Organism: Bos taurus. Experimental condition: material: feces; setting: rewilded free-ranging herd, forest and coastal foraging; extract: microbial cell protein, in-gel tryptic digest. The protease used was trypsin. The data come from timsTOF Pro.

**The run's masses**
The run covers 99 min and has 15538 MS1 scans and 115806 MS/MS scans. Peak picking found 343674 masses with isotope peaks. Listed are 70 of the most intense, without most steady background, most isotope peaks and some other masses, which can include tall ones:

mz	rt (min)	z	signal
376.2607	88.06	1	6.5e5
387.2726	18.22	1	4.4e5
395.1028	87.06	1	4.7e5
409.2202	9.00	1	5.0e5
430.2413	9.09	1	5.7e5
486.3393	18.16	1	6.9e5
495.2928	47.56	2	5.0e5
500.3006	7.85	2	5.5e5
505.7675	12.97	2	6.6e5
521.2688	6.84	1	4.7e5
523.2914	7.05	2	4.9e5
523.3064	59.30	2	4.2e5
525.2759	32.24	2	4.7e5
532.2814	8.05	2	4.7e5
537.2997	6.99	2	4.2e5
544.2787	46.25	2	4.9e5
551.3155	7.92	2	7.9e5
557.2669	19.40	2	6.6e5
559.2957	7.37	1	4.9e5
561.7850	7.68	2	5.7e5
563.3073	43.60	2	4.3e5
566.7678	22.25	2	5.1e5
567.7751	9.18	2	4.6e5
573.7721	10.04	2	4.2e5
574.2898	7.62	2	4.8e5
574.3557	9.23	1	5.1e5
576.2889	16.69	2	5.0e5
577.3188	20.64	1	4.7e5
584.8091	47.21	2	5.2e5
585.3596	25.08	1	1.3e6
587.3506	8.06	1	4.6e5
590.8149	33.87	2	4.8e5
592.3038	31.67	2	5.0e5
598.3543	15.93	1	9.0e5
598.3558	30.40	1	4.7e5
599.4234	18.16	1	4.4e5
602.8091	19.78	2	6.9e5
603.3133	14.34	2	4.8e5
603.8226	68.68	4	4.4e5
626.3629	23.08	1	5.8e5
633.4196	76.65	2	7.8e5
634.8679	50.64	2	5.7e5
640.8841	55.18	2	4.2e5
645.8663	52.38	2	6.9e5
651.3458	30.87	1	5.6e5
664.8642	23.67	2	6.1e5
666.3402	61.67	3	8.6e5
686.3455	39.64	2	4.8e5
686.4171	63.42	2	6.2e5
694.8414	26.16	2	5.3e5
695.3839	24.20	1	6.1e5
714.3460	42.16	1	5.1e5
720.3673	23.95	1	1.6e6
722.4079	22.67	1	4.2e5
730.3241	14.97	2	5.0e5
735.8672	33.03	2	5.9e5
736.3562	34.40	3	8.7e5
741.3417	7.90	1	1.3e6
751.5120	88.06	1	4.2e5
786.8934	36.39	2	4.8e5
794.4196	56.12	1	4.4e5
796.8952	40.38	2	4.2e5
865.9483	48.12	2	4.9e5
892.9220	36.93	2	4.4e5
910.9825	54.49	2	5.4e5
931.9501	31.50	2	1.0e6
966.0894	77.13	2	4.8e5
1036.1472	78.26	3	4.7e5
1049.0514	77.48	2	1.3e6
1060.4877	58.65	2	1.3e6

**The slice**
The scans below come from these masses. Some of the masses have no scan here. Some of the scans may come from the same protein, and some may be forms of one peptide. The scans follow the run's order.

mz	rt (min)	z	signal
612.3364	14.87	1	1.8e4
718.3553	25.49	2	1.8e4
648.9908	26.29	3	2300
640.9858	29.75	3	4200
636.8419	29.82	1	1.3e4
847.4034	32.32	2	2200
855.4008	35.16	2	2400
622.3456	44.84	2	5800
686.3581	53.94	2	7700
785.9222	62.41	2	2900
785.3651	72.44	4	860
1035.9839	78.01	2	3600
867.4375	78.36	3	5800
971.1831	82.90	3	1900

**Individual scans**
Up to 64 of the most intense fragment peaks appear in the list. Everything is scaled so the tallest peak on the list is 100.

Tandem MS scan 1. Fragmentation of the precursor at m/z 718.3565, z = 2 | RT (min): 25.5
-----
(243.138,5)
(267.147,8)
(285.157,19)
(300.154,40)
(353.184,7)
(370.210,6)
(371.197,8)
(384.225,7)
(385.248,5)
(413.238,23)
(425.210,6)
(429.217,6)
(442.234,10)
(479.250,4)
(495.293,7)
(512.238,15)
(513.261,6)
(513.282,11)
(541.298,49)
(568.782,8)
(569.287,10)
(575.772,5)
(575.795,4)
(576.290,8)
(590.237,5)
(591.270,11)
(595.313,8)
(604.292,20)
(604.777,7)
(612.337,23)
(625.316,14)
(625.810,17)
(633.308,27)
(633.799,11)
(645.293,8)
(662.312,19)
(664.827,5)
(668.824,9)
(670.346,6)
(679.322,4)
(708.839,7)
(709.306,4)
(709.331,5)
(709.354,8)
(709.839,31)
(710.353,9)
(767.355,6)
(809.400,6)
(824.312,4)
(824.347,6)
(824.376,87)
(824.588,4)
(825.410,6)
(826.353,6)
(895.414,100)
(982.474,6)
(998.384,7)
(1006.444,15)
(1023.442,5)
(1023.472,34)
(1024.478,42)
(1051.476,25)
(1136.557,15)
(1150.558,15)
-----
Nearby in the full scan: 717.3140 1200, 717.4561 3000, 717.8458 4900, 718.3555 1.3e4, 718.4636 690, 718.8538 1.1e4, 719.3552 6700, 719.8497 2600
Assignment: no confident match

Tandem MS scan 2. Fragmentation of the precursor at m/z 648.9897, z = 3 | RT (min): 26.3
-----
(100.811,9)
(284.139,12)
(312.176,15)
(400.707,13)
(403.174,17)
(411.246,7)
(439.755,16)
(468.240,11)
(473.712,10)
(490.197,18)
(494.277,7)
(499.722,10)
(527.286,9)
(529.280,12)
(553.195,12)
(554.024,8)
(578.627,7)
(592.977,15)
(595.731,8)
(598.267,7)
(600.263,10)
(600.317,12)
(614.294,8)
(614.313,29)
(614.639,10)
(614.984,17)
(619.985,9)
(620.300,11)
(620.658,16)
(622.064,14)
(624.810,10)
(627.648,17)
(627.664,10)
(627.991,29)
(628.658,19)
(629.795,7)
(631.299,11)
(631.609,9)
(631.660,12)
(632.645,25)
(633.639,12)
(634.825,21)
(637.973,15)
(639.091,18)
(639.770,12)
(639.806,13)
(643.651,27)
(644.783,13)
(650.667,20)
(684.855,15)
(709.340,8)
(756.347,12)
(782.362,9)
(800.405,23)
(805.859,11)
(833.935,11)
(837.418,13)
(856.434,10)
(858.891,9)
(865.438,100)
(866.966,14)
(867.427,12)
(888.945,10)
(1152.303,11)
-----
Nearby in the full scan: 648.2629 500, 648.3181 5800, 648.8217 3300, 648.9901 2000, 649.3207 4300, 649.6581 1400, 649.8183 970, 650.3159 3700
Assignment: SQGGSSLRDGSLELM(+15.99)VHR
Match confidence: 0.90
From: Lysosomal alpha-mannosidase (MAN2B1, Q29451)
Assignments: 312.176 [y2]; 400.707 [y6++]; 411.246 [y3]; 529.280 [y9++]; 600.263 [b7-NH3]; 800.405 [y6]; 856.434 [y16-H2O++]; 865.438 [y16++]

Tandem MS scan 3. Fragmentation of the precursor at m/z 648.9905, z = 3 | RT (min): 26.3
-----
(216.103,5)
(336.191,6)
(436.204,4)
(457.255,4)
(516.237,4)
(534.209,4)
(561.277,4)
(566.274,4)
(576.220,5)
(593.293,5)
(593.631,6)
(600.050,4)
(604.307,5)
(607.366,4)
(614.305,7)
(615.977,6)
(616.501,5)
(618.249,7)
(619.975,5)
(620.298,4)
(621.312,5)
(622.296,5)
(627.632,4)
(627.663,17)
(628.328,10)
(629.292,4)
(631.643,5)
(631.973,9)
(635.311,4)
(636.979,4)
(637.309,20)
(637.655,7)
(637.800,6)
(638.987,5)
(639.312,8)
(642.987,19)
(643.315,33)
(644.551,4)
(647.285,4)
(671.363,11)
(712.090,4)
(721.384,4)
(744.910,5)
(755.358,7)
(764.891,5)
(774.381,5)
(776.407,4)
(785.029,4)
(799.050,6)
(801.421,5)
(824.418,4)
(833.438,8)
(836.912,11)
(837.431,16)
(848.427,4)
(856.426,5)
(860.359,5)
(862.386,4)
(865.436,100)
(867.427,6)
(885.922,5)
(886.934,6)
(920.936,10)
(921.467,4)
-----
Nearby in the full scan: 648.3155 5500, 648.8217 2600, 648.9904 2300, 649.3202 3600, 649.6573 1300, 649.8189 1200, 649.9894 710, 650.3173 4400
Assignment: SQGGSSLRDGSLELM(+15.99)VHR
Match confidence: 0.90
From: Lysosomal alpha-mannosidase (MAN2B1, Q29451)
Assignments: 336.191 [y5++]; 436.204 [b9-NH3++]; 457.255 [y7++]; 607.366 [y5-CH4SO]; 619.975 [y17+++]; 629.292 [b13-NH3++]; 637.800 [b13++]; 642.987 [p-H2O+++]; 643.315 [p-NH3+++]; 671.363 [y5]; 721.384 [y12++]; 764.891 [y13++]; 833.438 [y16-CH4SO++]; 836.912 [y15++]; 856.426 [y16-H2O++]; 865.436 [y16++]; 885.922 [b17++]; 920.936 [y17-NH3++]

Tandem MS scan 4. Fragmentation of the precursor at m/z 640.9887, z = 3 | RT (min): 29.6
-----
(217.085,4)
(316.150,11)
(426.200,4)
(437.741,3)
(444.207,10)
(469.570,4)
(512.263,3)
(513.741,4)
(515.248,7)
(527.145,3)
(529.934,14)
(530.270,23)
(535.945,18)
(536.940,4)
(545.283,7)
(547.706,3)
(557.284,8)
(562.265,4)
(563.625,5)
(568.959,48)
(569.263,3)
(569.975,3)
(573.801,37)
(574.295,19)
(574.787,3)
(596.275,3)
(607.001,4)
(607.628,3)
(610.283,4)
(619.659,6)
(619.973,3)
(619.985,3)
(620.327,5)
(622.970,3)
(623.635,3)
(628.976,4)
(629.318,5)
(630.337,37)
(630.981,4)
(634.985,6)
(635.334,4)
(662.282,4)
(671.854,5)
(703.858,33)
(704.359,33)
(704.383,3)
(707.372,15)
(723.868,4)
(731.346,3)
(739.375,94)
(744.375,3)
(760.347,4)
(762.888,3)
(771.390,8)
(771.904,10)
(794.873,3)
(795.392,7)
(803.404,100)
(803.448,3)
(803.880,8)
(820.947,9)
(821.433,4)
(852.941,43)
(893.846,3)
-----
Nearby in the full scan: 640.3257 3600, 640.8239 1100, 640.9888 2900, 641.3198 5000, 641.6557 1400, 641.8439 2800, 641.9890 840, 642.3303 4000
Assignment: SEVQAM(+15.99)LGQSTEELRAR
Match confidence: 0.99
From: Apolipoprotein E (APOE, Q03247)
Assignments: 217.085 [b2]; 316.150 [b3]; 426.200 [b4-H2O]; 437.741 [y7++]; 444.207 [b4]; 515.248 [b5]; 545.283 [y9++]; 568.959 [y15+++]; 573.801 [y10++]; 630.337 [y11++]; 634.985 [p-H2O+++]; 662.282 [b6]; 671.854 [y12-CH4SO++]; 703.858 [y12++]; 704.359 [y12++ iso1]; 707.372 [y13-CH4SO++]; 739.375 [y13++]; 803.404 [y14++]; 852.941 [y15++]

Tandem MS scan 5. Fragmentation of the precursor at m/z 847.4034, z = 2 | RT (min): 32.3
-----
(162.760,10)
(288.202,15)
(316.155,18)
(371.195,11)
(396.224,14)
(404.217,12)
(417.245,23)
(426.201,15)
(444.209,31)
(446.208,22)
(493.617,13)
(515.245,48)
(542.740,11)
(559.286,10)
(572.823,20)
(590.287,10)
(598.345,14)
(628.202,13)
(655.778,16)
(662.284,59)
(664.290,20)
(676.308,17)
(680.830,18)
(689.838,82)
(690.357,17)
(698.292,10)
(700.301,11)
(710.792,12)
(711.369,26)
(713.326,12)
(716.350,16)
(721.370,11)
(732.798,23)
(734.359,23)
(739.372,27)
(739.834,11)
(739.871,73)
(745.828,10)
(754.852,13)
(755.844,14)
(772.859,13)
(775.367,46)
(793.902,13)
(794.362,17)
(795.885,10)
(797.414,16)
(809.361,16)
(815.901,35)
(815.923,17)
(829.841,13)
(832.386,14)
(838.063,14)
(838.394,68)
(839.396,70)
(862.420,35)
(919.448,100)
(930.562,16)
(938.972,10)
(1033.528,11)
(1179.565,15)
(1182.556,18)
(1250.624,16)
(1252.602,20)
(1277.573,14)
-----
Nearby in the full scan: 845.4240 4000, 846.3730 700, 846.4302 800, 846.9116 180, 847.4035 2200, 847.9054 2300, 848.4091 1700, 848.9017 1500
Against scan 4, this peptide measures about 227.15 Da lighter. Recurring here: scan 4's b3, b4, b5 and b6. Shifted by that mass, divided by the ion's charge: scan 4's y12++ to 590.287 (y10++ here), y14++ to 689.838 (y12++ here), y15++ to 739.372 (y13++ here).
Assignment: SEVQAM(+15.99)LGQSTEELR
Match confidence: 0.99
From: Apolipoprotein E (APOE, Q03247)
Assignments: 288.202 [y2]; 316.155 [b3]; 417.245 [y3]; 426.201 [b4-H2O]; 444.209 [b4]; 446.208 [internal VQAM(+15.99)]; 515.245 [b5]; 590.287 [y10++]; 662.284 [b6]; 680.830 [y12-H2O++]; 689.838 [y12++]; 711.369 [b7-CH4SO]; 716.350 [y6-H2O]; 734.359 [y6]; 739.372 [y13++]; 775.367 [b7]; 832.386 [b8]; 838.394 [p-H2O++]; 862.420 [y7]; 919.448 [y8]; 1179.565 [y10]; 1277.573 [b12]

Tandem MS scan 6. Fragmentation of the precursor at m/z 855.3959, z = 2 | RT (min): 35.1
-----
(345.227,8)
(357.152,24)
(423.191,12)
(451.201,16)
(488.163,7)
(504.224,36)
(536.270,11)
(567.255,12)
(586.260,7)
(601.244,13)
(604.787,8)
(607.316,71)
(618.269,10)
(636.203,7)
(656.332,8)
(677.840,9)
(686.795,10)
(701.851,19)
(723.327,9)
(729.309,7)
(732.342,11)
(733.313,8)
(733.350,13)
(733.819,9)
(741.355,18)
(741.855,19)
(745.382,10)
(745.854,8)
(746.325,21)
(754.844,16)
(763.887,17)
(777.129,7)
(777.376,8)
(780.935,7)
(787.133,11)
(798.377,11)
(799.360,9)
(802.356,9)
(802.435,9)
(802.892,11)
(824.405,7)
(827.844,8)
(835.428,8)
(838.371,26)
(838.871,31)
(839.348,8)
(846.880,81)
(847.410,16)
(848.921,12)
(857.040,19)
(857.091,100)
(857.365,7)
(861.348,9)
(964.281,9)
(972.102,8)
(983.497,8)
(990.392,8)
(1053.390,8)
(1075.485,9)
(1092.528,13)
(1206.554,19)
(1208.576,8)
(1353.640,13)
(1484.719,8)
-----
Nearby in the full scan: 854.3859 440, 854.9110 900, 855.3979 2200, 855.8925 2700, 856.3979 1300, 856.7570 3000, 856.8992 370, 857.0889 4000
Assignment: NNQFNQDELALM(+15.99)EK
Match confidence: 0.99
From: Tumor necrosis factor alpha-induced protein 8 (TNFAIP8, A4IF78)
Assignments: 357.152 [b3]; 423.191 [y3]; 504.224 [b4]; 536.270 [y4]; 601.244 [b5-NH3]; 607.316 [y5]; 618.269 [b5]; 729.309 [b6-NH3]; 732.342 [y12-H2O++]; 741.355 [y12++]; 741.855 [y12++ iso1]; 746.325 [b6]; 798.377 [y13++]; 846.880 [p-NH3++]; 861.348 [b7]; 990.392 [b8]; 1075.485 [y9-NH3]; 1092.528 [y9]; 1206.554 [y10]; 1353.640 [y11]

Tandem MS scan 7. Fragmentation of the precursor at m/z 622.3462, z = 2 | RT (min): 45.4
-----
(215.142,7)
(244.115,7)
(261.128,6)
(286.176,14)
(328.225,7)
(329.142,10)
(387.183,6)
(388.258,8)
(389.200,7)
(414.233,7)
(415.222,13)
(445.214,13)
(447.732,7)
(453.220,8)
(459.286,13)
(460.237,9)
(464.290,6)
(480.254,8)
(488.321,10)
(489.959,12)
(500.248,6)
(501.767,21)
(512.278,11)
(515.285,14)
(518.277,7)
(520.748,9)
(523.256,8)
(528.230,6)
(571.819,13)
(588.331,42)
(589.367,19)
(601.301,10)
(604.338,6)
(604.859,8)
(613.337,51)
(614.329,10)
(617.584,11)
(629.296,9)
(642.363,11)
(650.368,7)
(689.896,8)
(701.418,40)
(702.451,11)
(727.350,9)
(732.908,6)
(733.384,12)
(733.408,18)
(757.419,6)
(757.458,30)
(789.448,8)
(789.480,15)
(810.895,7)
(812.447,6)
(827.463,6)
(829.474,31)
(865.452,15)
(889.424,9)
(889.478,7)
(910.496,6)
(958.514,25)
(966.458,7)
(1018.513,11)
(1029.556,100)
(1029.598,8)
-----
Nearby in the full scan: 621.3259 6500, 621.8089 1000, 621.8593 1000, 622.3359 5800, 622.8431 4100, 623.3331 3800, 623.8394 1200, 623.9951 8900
Assignment: TLAEQLEAGIAK
Match confidence: 0.99
From: Unc-13 homolog D (UNC13D, E1BFF0)
Assignments: 215.142 [b2]; 286.176 [b3]; 329.142 [internal AEQ]; 388.258 [y4]; 415.222 [b4]; 459.286 [y5]; 515.285 [y10++]; 571.819 [y11++]; 588.331 [y6]; 613.337 [p-H2O++]; 701.418 [y7]; 812.447 [y8-NH3]; 829.474 [y8]; 958.514 [y9]; 1029.556 [y10]

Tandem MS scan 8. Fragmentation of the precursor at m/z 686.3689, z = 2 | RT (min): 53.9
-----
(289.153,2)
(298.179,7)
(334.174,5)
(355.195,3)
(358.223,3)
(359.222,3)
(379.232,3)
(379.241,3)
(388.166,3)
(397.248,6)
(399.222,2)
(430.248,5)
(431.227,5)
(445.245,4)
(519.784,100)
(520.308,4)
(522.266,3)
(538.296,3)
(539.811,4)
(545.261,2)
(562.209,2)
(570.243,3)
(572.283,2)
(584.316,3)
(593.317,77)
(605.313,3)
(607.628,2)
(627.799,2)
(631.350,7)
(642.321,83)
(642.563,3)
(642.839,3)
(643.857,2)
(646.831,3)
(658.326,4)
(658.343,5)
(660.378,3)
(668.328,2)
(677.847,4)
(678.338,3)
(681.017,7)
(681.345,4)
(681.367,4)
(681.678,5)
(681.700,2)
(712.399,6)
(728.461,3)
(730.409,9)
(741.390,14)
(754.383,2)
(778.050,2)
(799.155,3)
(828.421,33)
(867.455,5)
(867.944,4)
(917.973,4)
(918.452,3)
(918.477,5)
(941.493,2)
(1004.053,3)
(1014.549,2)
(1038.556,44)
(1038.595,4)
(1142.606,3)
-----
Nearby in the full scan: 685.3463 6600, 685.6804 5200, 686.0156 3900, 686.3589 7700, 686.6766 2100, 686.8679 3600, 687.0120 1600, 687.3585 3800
Assignment: SVFPLSVPDSPAR
Match confidence: 0.99
From: Unc-13 homolog D (UNC13D, E1BFF0)
Assignments: 334.174 [b3]; 430.248 [y4]; 431.227 [b4]; 445.245 [internal FPLS]; 519.784 [y10++]; 545.261 [y5]; 584.316 [y11-H2O++]; 593.317 [y11++]; 631.350 [b6]; 642.321 [y6]; 642.839 [y12++]; 677.847 [p-NH3++]; 712.399 [b7-H2O]; 730.409 [b7]; 741.390 [y7]; 828.421 [y8]; 941.493 [y9]; 1038.556 [y10]

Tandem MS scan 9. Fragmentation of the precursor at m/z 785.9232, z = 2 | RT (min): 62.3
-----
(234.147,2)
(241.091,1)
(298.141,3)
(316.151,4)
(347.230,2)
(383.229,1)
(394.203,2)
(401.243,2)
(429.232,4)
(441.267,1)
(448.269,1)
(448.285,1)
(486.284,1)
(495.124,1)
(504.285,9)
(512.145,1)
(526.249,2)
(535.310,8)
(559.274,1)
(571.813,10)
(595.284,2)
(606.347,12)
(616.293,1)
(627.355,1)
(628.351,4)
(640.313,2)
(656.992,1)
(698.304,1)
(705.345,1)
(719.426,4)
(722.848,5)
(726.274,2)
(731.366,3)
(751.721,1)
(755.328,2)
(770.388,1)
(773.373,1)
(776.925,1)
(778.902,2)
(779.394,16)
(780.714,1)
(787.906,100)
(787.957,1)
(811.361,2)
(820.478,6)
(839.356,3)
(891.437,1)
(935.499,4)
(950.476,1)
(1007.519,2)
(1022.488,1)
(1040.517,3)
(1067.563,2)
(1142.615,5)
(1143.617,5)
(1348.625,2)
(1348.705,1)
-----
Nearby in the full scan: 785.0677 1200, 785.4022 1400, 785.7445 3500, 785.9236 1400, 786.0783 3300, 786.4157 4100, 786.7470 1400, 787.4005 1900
Assignment: ESVLPEDAILPLM(+15.99)K
Match confidence: 0.90
From: Unc-13 homolog D (UNC13D, E1BFF0)
Assignments: 298.141 [b3-H2O]; 316.151 [b3]; 401.243 [y7++]; 429.232 [b4]; 504.285 [y4]; 571.813 [y10++]; 628.351 [y11++]; 776.925 [p-H2O++]; 1067.563 [b10]; 1142.615 [y10]; 1143.617 [y10 iso1]

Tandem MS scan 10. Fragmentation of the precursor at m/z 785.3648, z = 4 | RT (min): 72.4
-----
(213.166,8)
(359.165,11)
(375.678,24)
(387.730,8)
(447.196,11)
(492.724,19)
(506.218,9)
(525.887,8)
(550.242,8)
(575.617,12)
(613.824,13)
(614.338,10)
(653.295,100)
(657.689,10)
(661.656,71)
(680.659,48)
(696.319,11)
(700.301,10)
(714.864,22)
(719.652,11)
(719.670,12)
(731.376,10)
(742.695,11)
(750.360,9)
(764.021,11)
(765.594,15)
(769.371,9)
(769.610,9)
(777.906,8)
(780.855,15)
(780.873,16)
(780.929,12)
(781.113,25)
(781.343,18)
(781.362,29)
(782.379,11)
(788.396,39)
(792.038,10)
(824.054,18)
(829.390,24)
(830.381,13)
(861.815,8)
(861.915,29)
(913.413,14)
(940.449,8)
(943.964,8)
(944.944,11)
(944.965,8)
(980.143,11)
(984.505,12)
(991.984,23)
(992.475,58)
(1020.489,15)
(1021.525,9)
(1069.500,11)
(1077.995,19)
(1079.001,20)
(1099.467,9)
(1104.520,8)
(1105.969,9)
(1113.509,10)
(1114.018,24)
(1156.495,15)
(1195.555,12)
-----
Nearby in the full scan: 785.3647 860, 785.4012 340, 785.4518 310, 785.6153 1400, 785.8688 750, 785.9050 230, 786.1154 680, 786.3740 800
Assignment: KDDFFPYADGPYM(+15.99)FW(+15.99)TGYFSSRPALK
Match confidence: 0.35
From: Lysosomal alpha-mannosidase (MAN2B1, Q29451), if the peptide is right
Assignments: 375.678 [b6++]; 492.724 [b8++]; 506.218 [b4]; 550.242 [b9++]; 613.824 [y11++]; 653.295 [b5]; 661.656 [y16+++]; 680.659 [y17+++]; 700.301 [b12-NH3++]; 714.864 [y12++]; 742.695 [y19+++]; 750.360 [b6]; 780.855 [p-H2O++++]; 781.113 [p-NH3++++]; 781.362 [p-NH3++++ iso1]; 788.396 [y13++]; 829.390 [y21+++]; 861.915 [y14++]; 913.413 [b7]; 991.984 [y16++]; 1020.489 [y17++]; 1069.500 [y18-NH3++]; 1077.995 [y18++]; 1099.467 [b9]; 1104.520 [y19-H2O++]; 1113.509 [y19++]; 1114.018 [y19++ iso1]; 1156.495 [b10]

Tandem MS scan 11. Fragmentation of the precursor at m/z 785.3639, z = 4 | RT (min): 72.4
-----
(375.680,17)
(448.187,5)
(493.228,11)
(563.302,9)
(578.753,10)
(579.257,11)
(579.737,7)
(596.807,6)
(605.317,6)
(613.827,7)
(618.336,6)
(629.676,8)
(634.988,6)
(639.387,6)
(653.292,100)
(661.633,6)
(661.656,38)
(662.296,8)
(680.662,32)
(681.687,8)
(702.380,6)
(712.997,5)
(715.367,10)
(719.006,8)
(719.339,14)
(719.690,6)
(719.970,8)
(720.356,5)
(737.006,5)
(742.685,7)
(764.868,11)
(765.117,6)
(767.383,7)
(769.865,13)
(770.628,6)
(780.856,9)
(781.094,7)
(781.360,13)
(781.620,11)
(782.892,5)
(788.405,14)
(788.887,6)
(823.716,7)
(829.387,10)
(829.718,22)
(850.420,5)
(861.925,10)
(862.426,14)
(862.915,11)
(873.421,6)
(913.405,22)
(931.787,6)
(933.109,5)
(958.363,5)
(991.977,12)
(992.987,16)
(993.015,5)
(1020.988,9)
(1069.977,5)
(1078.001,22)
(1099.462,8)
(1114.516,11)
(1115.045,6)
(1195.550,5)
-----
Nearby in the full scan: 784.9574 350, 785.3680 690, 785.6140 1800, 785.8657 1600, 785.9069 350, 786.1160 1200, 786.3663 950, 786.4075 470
Assignment: KDDFFPYADGPYM(+15.99)FW(+15.99)TGYFSSRPALK
Match confidence: 0.35
From: Lysosomal alpha-mannosidase (MAN2B1, Q29451), if the peptide is right
Assignments: 375.680 [b6++]; 563.302 [y10++]; 578.753 [b10++]; 579.257 [b10++ iso1]; 605.317 [y11-NH3++]; 613.827 [y11++]; 653.292 [b5]; 661.656 [y16+++]; 680.662 [y17+++]; 719.006 [y18+++]; 719.339 [y18+++ iso1]; 742.685 [y19+++]; 780.856 [p-H2O++++]; 781.094 [p-NH3++++]; 788.405 [y13++]; 829.387 [y21+++]; 829.718 [y21+++ iso1]; 861.925 [y14++]; 862.426 [y14++ iso1]; 913.405 [b7]; 991.977 [y16++]; 1078.001 [y18++]; 1099.462 [b9]

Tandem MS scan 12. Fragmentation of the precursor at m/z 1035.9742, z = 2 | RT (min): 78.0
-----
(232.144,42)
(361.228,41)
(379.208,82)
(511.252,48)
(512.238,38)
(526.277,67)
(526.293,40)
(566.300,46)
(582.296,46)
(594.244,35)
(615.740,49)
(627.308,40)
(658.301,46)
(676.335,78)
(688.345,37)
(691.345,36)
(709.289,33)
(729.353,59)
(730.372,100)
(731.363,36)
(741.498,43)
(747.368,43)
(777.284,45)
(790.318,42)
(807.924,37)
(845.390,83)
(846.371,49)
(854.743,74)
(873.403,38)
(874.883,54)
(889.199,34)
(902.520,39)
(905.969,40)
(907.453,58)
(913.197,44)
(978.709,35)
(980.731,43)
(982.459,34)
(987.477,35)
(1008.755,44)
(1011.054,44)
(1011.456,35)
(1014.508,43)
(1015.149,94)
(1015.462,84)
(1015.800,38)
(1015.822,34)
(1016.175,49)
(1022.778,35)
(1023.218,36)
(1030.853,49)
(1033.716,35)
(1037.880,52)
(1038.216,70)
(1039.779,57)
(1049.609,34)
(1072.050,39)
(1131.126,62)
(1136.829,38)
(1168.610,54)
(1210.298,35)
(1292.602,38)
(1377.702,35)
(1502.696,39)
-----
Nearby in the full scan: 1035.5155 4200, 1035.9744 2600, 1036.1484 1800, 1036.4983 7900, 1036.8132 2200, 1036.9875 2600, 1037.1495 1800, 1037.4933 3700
Assignment: EQASLFAQM(+15.99)GFDGFFFGR
Match confidence: 0.90
From: Lysosomal alpha-mannosidase (MAN2B1, Q29451)
Assignments: 232.144 [y2]; 379.208 [y3]; 511.252 [b5-H2O]; 512.238 [b5-NH3]; 526.277 [y4]; 676.335 [b6]; 729.353 [b7-H2O]; 730.372 [y6]; 747.368 [b7]; 845.390 [y7]

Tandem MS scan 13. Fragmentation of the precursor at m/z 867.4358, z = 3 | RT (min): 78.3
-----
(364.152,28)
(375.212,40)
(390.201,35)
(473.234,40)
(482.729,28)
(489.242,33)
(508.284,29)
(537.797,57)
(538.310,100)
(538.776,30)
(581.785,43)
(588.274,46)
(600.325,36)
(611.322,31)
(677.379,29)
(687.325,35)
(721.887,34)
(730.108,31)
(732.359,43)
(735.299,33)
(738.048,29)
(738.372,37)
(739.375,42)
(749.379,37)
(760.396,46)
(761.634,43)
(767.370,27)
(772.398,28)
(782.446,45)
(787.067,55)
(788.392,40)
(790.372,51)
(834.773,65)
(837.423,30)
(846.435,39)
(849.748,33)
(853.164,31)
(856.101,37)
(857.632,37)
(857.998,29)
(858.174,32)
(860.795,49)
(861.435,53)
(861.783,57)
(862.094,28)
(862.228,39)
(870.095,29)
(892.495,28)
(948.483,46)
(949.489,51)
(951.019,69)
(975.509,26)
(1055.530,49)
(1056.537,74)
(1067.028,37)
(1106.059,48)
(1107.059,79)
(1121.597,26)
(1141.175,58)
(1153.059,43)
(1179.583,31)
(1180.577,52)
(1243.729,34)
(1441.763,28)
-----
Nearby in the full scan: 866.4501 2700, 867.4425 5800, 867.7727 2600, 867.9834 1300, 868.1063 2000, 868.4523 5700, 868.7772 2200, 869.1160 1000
Assignment: ELFTDVDNFGIQFPLDLDVKM(+15.99)K
Match confidence: 0.90
From: Phospholipid scramblase 2 (PLSCR2, Q3ZBG9)
Assignments: 364.152 [internal FTD]; 375.212 [y6++]; 390.201 [b3]; 473.234 [b4-H2O]; 537.797 [y9++]; 588.274 [b5-H2O]; 611.322 [y10++]; 687.325 [b6-H2O]; 846.435 [y7-H2O]; 861.435 [p-H2O+++]; 948.483 [y16++]; 1055.530 [y18++]; 1106.059 [y19++]; 1179.583 [y20++]

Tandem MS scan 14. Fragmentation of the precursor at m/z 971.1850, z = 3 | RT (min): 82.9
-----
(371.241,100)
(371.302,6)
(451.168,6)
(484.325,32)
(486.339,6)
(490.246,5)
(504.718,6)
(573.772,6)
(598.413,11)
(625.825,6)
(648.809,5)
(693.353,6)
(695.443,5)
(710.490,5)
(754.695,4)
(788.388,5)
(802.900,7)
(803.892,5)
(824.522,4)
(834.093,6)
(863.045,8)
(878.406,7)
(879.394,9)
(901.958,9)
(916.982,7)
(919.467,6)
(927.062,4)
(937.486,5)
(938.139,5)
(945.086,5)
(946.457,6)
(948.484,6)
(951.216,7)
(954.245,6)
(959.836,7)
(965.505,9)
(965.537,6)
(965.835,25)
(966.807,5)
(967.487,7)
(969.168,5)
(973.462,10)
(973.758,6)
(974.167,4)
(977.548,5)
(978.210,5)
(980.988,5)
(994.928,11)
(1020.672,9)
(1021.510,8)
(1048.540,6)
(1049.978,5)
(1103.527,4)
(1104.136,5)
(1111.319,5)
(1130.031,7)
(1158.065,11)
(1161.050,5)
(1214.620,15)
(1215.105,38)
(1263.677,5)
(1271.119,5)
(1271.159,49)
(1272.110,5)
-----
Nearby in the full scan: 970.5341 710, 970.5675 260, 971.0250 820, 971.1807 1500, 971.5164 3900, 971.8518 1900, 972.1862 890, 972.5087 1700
Assignment: ARFDPNTGLLM(+15.99)ELENLEQNLLLPVR
Match confidence: 0.90
From: Lysosomal alpha-mannosidase (MAN2B1, Q29451)
Assignments: 371.241 [y3]; 484.325 [y4]; 490.246 [b4]; 710.490 [y6]; 824.522 [y7]; 965.505 [p-NH3+++]; 965.835 [p-NH3+++ iso1]; 1158.065 [b20++]; 1214.620 [b21++]; 1271.159 [b22++]

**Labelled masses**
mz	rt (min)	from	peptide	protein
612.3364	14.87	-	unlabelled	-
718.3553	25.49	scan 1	unlabelled	-
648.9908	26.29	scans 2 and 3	SQGGSSLRDGSLELM(+15.99)VHR	MAN2B1
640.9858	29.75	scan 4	SEVQAM(+15.99)LGQSTEELRAR	APOE
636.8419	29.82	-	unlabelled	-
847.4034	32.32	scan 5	SEVQAM(+15.99)LGQSTEELR	APOE
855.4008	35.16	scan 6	NNQFNQDELALM(+15.99)EK	TNFAIP8
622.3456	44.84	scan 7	TLAEQLEAGIAK	UNC13D
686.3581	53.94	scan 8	SVFPLSVPDSPAR	UNC13D
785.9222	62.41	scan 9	ESVLPEDAILPLM(+15.99)K	UNC13D
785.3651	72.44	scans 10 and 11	KDDFFPYADGPYM(+15.99)FW(+15.99)TGYFSSRPALK (only a guess)	MAN2B1, if the peptide is right
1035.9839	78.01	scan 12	EQASLFAQM(+15.99)GFDGFFFGR	MAN2B1
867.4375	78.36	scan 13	ELFTDVDNFGIQFPLDLDVKM(+15.99)K	PLSCR2
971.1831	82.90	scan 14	ARFDPNTGLLM(+15.99)ELENLEQNLLLPVR	MAN2B1

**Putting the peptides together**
- Scans 2, 3, 12 and 14: 3 peptides of Lysosomal alpha-mannosidase (MAN2B1, Q29451). These scans cover residues 204-221, 603-627 and 787-804 of its 999 residues. Scans 10 and 11 may belong here too.
- Scans 4 and 5: 2 peptides of Apolipoprotein E (APOE, Q03247). These scans cover residues 137-153 of its 316 residues.
- Scans 7, 8 and 9: 3 peptides of Unc-13 homolog D (UNC13D, E1BFF0). These scans cover residues 415-427, 762-773 and 783-796 of its 1090 residues.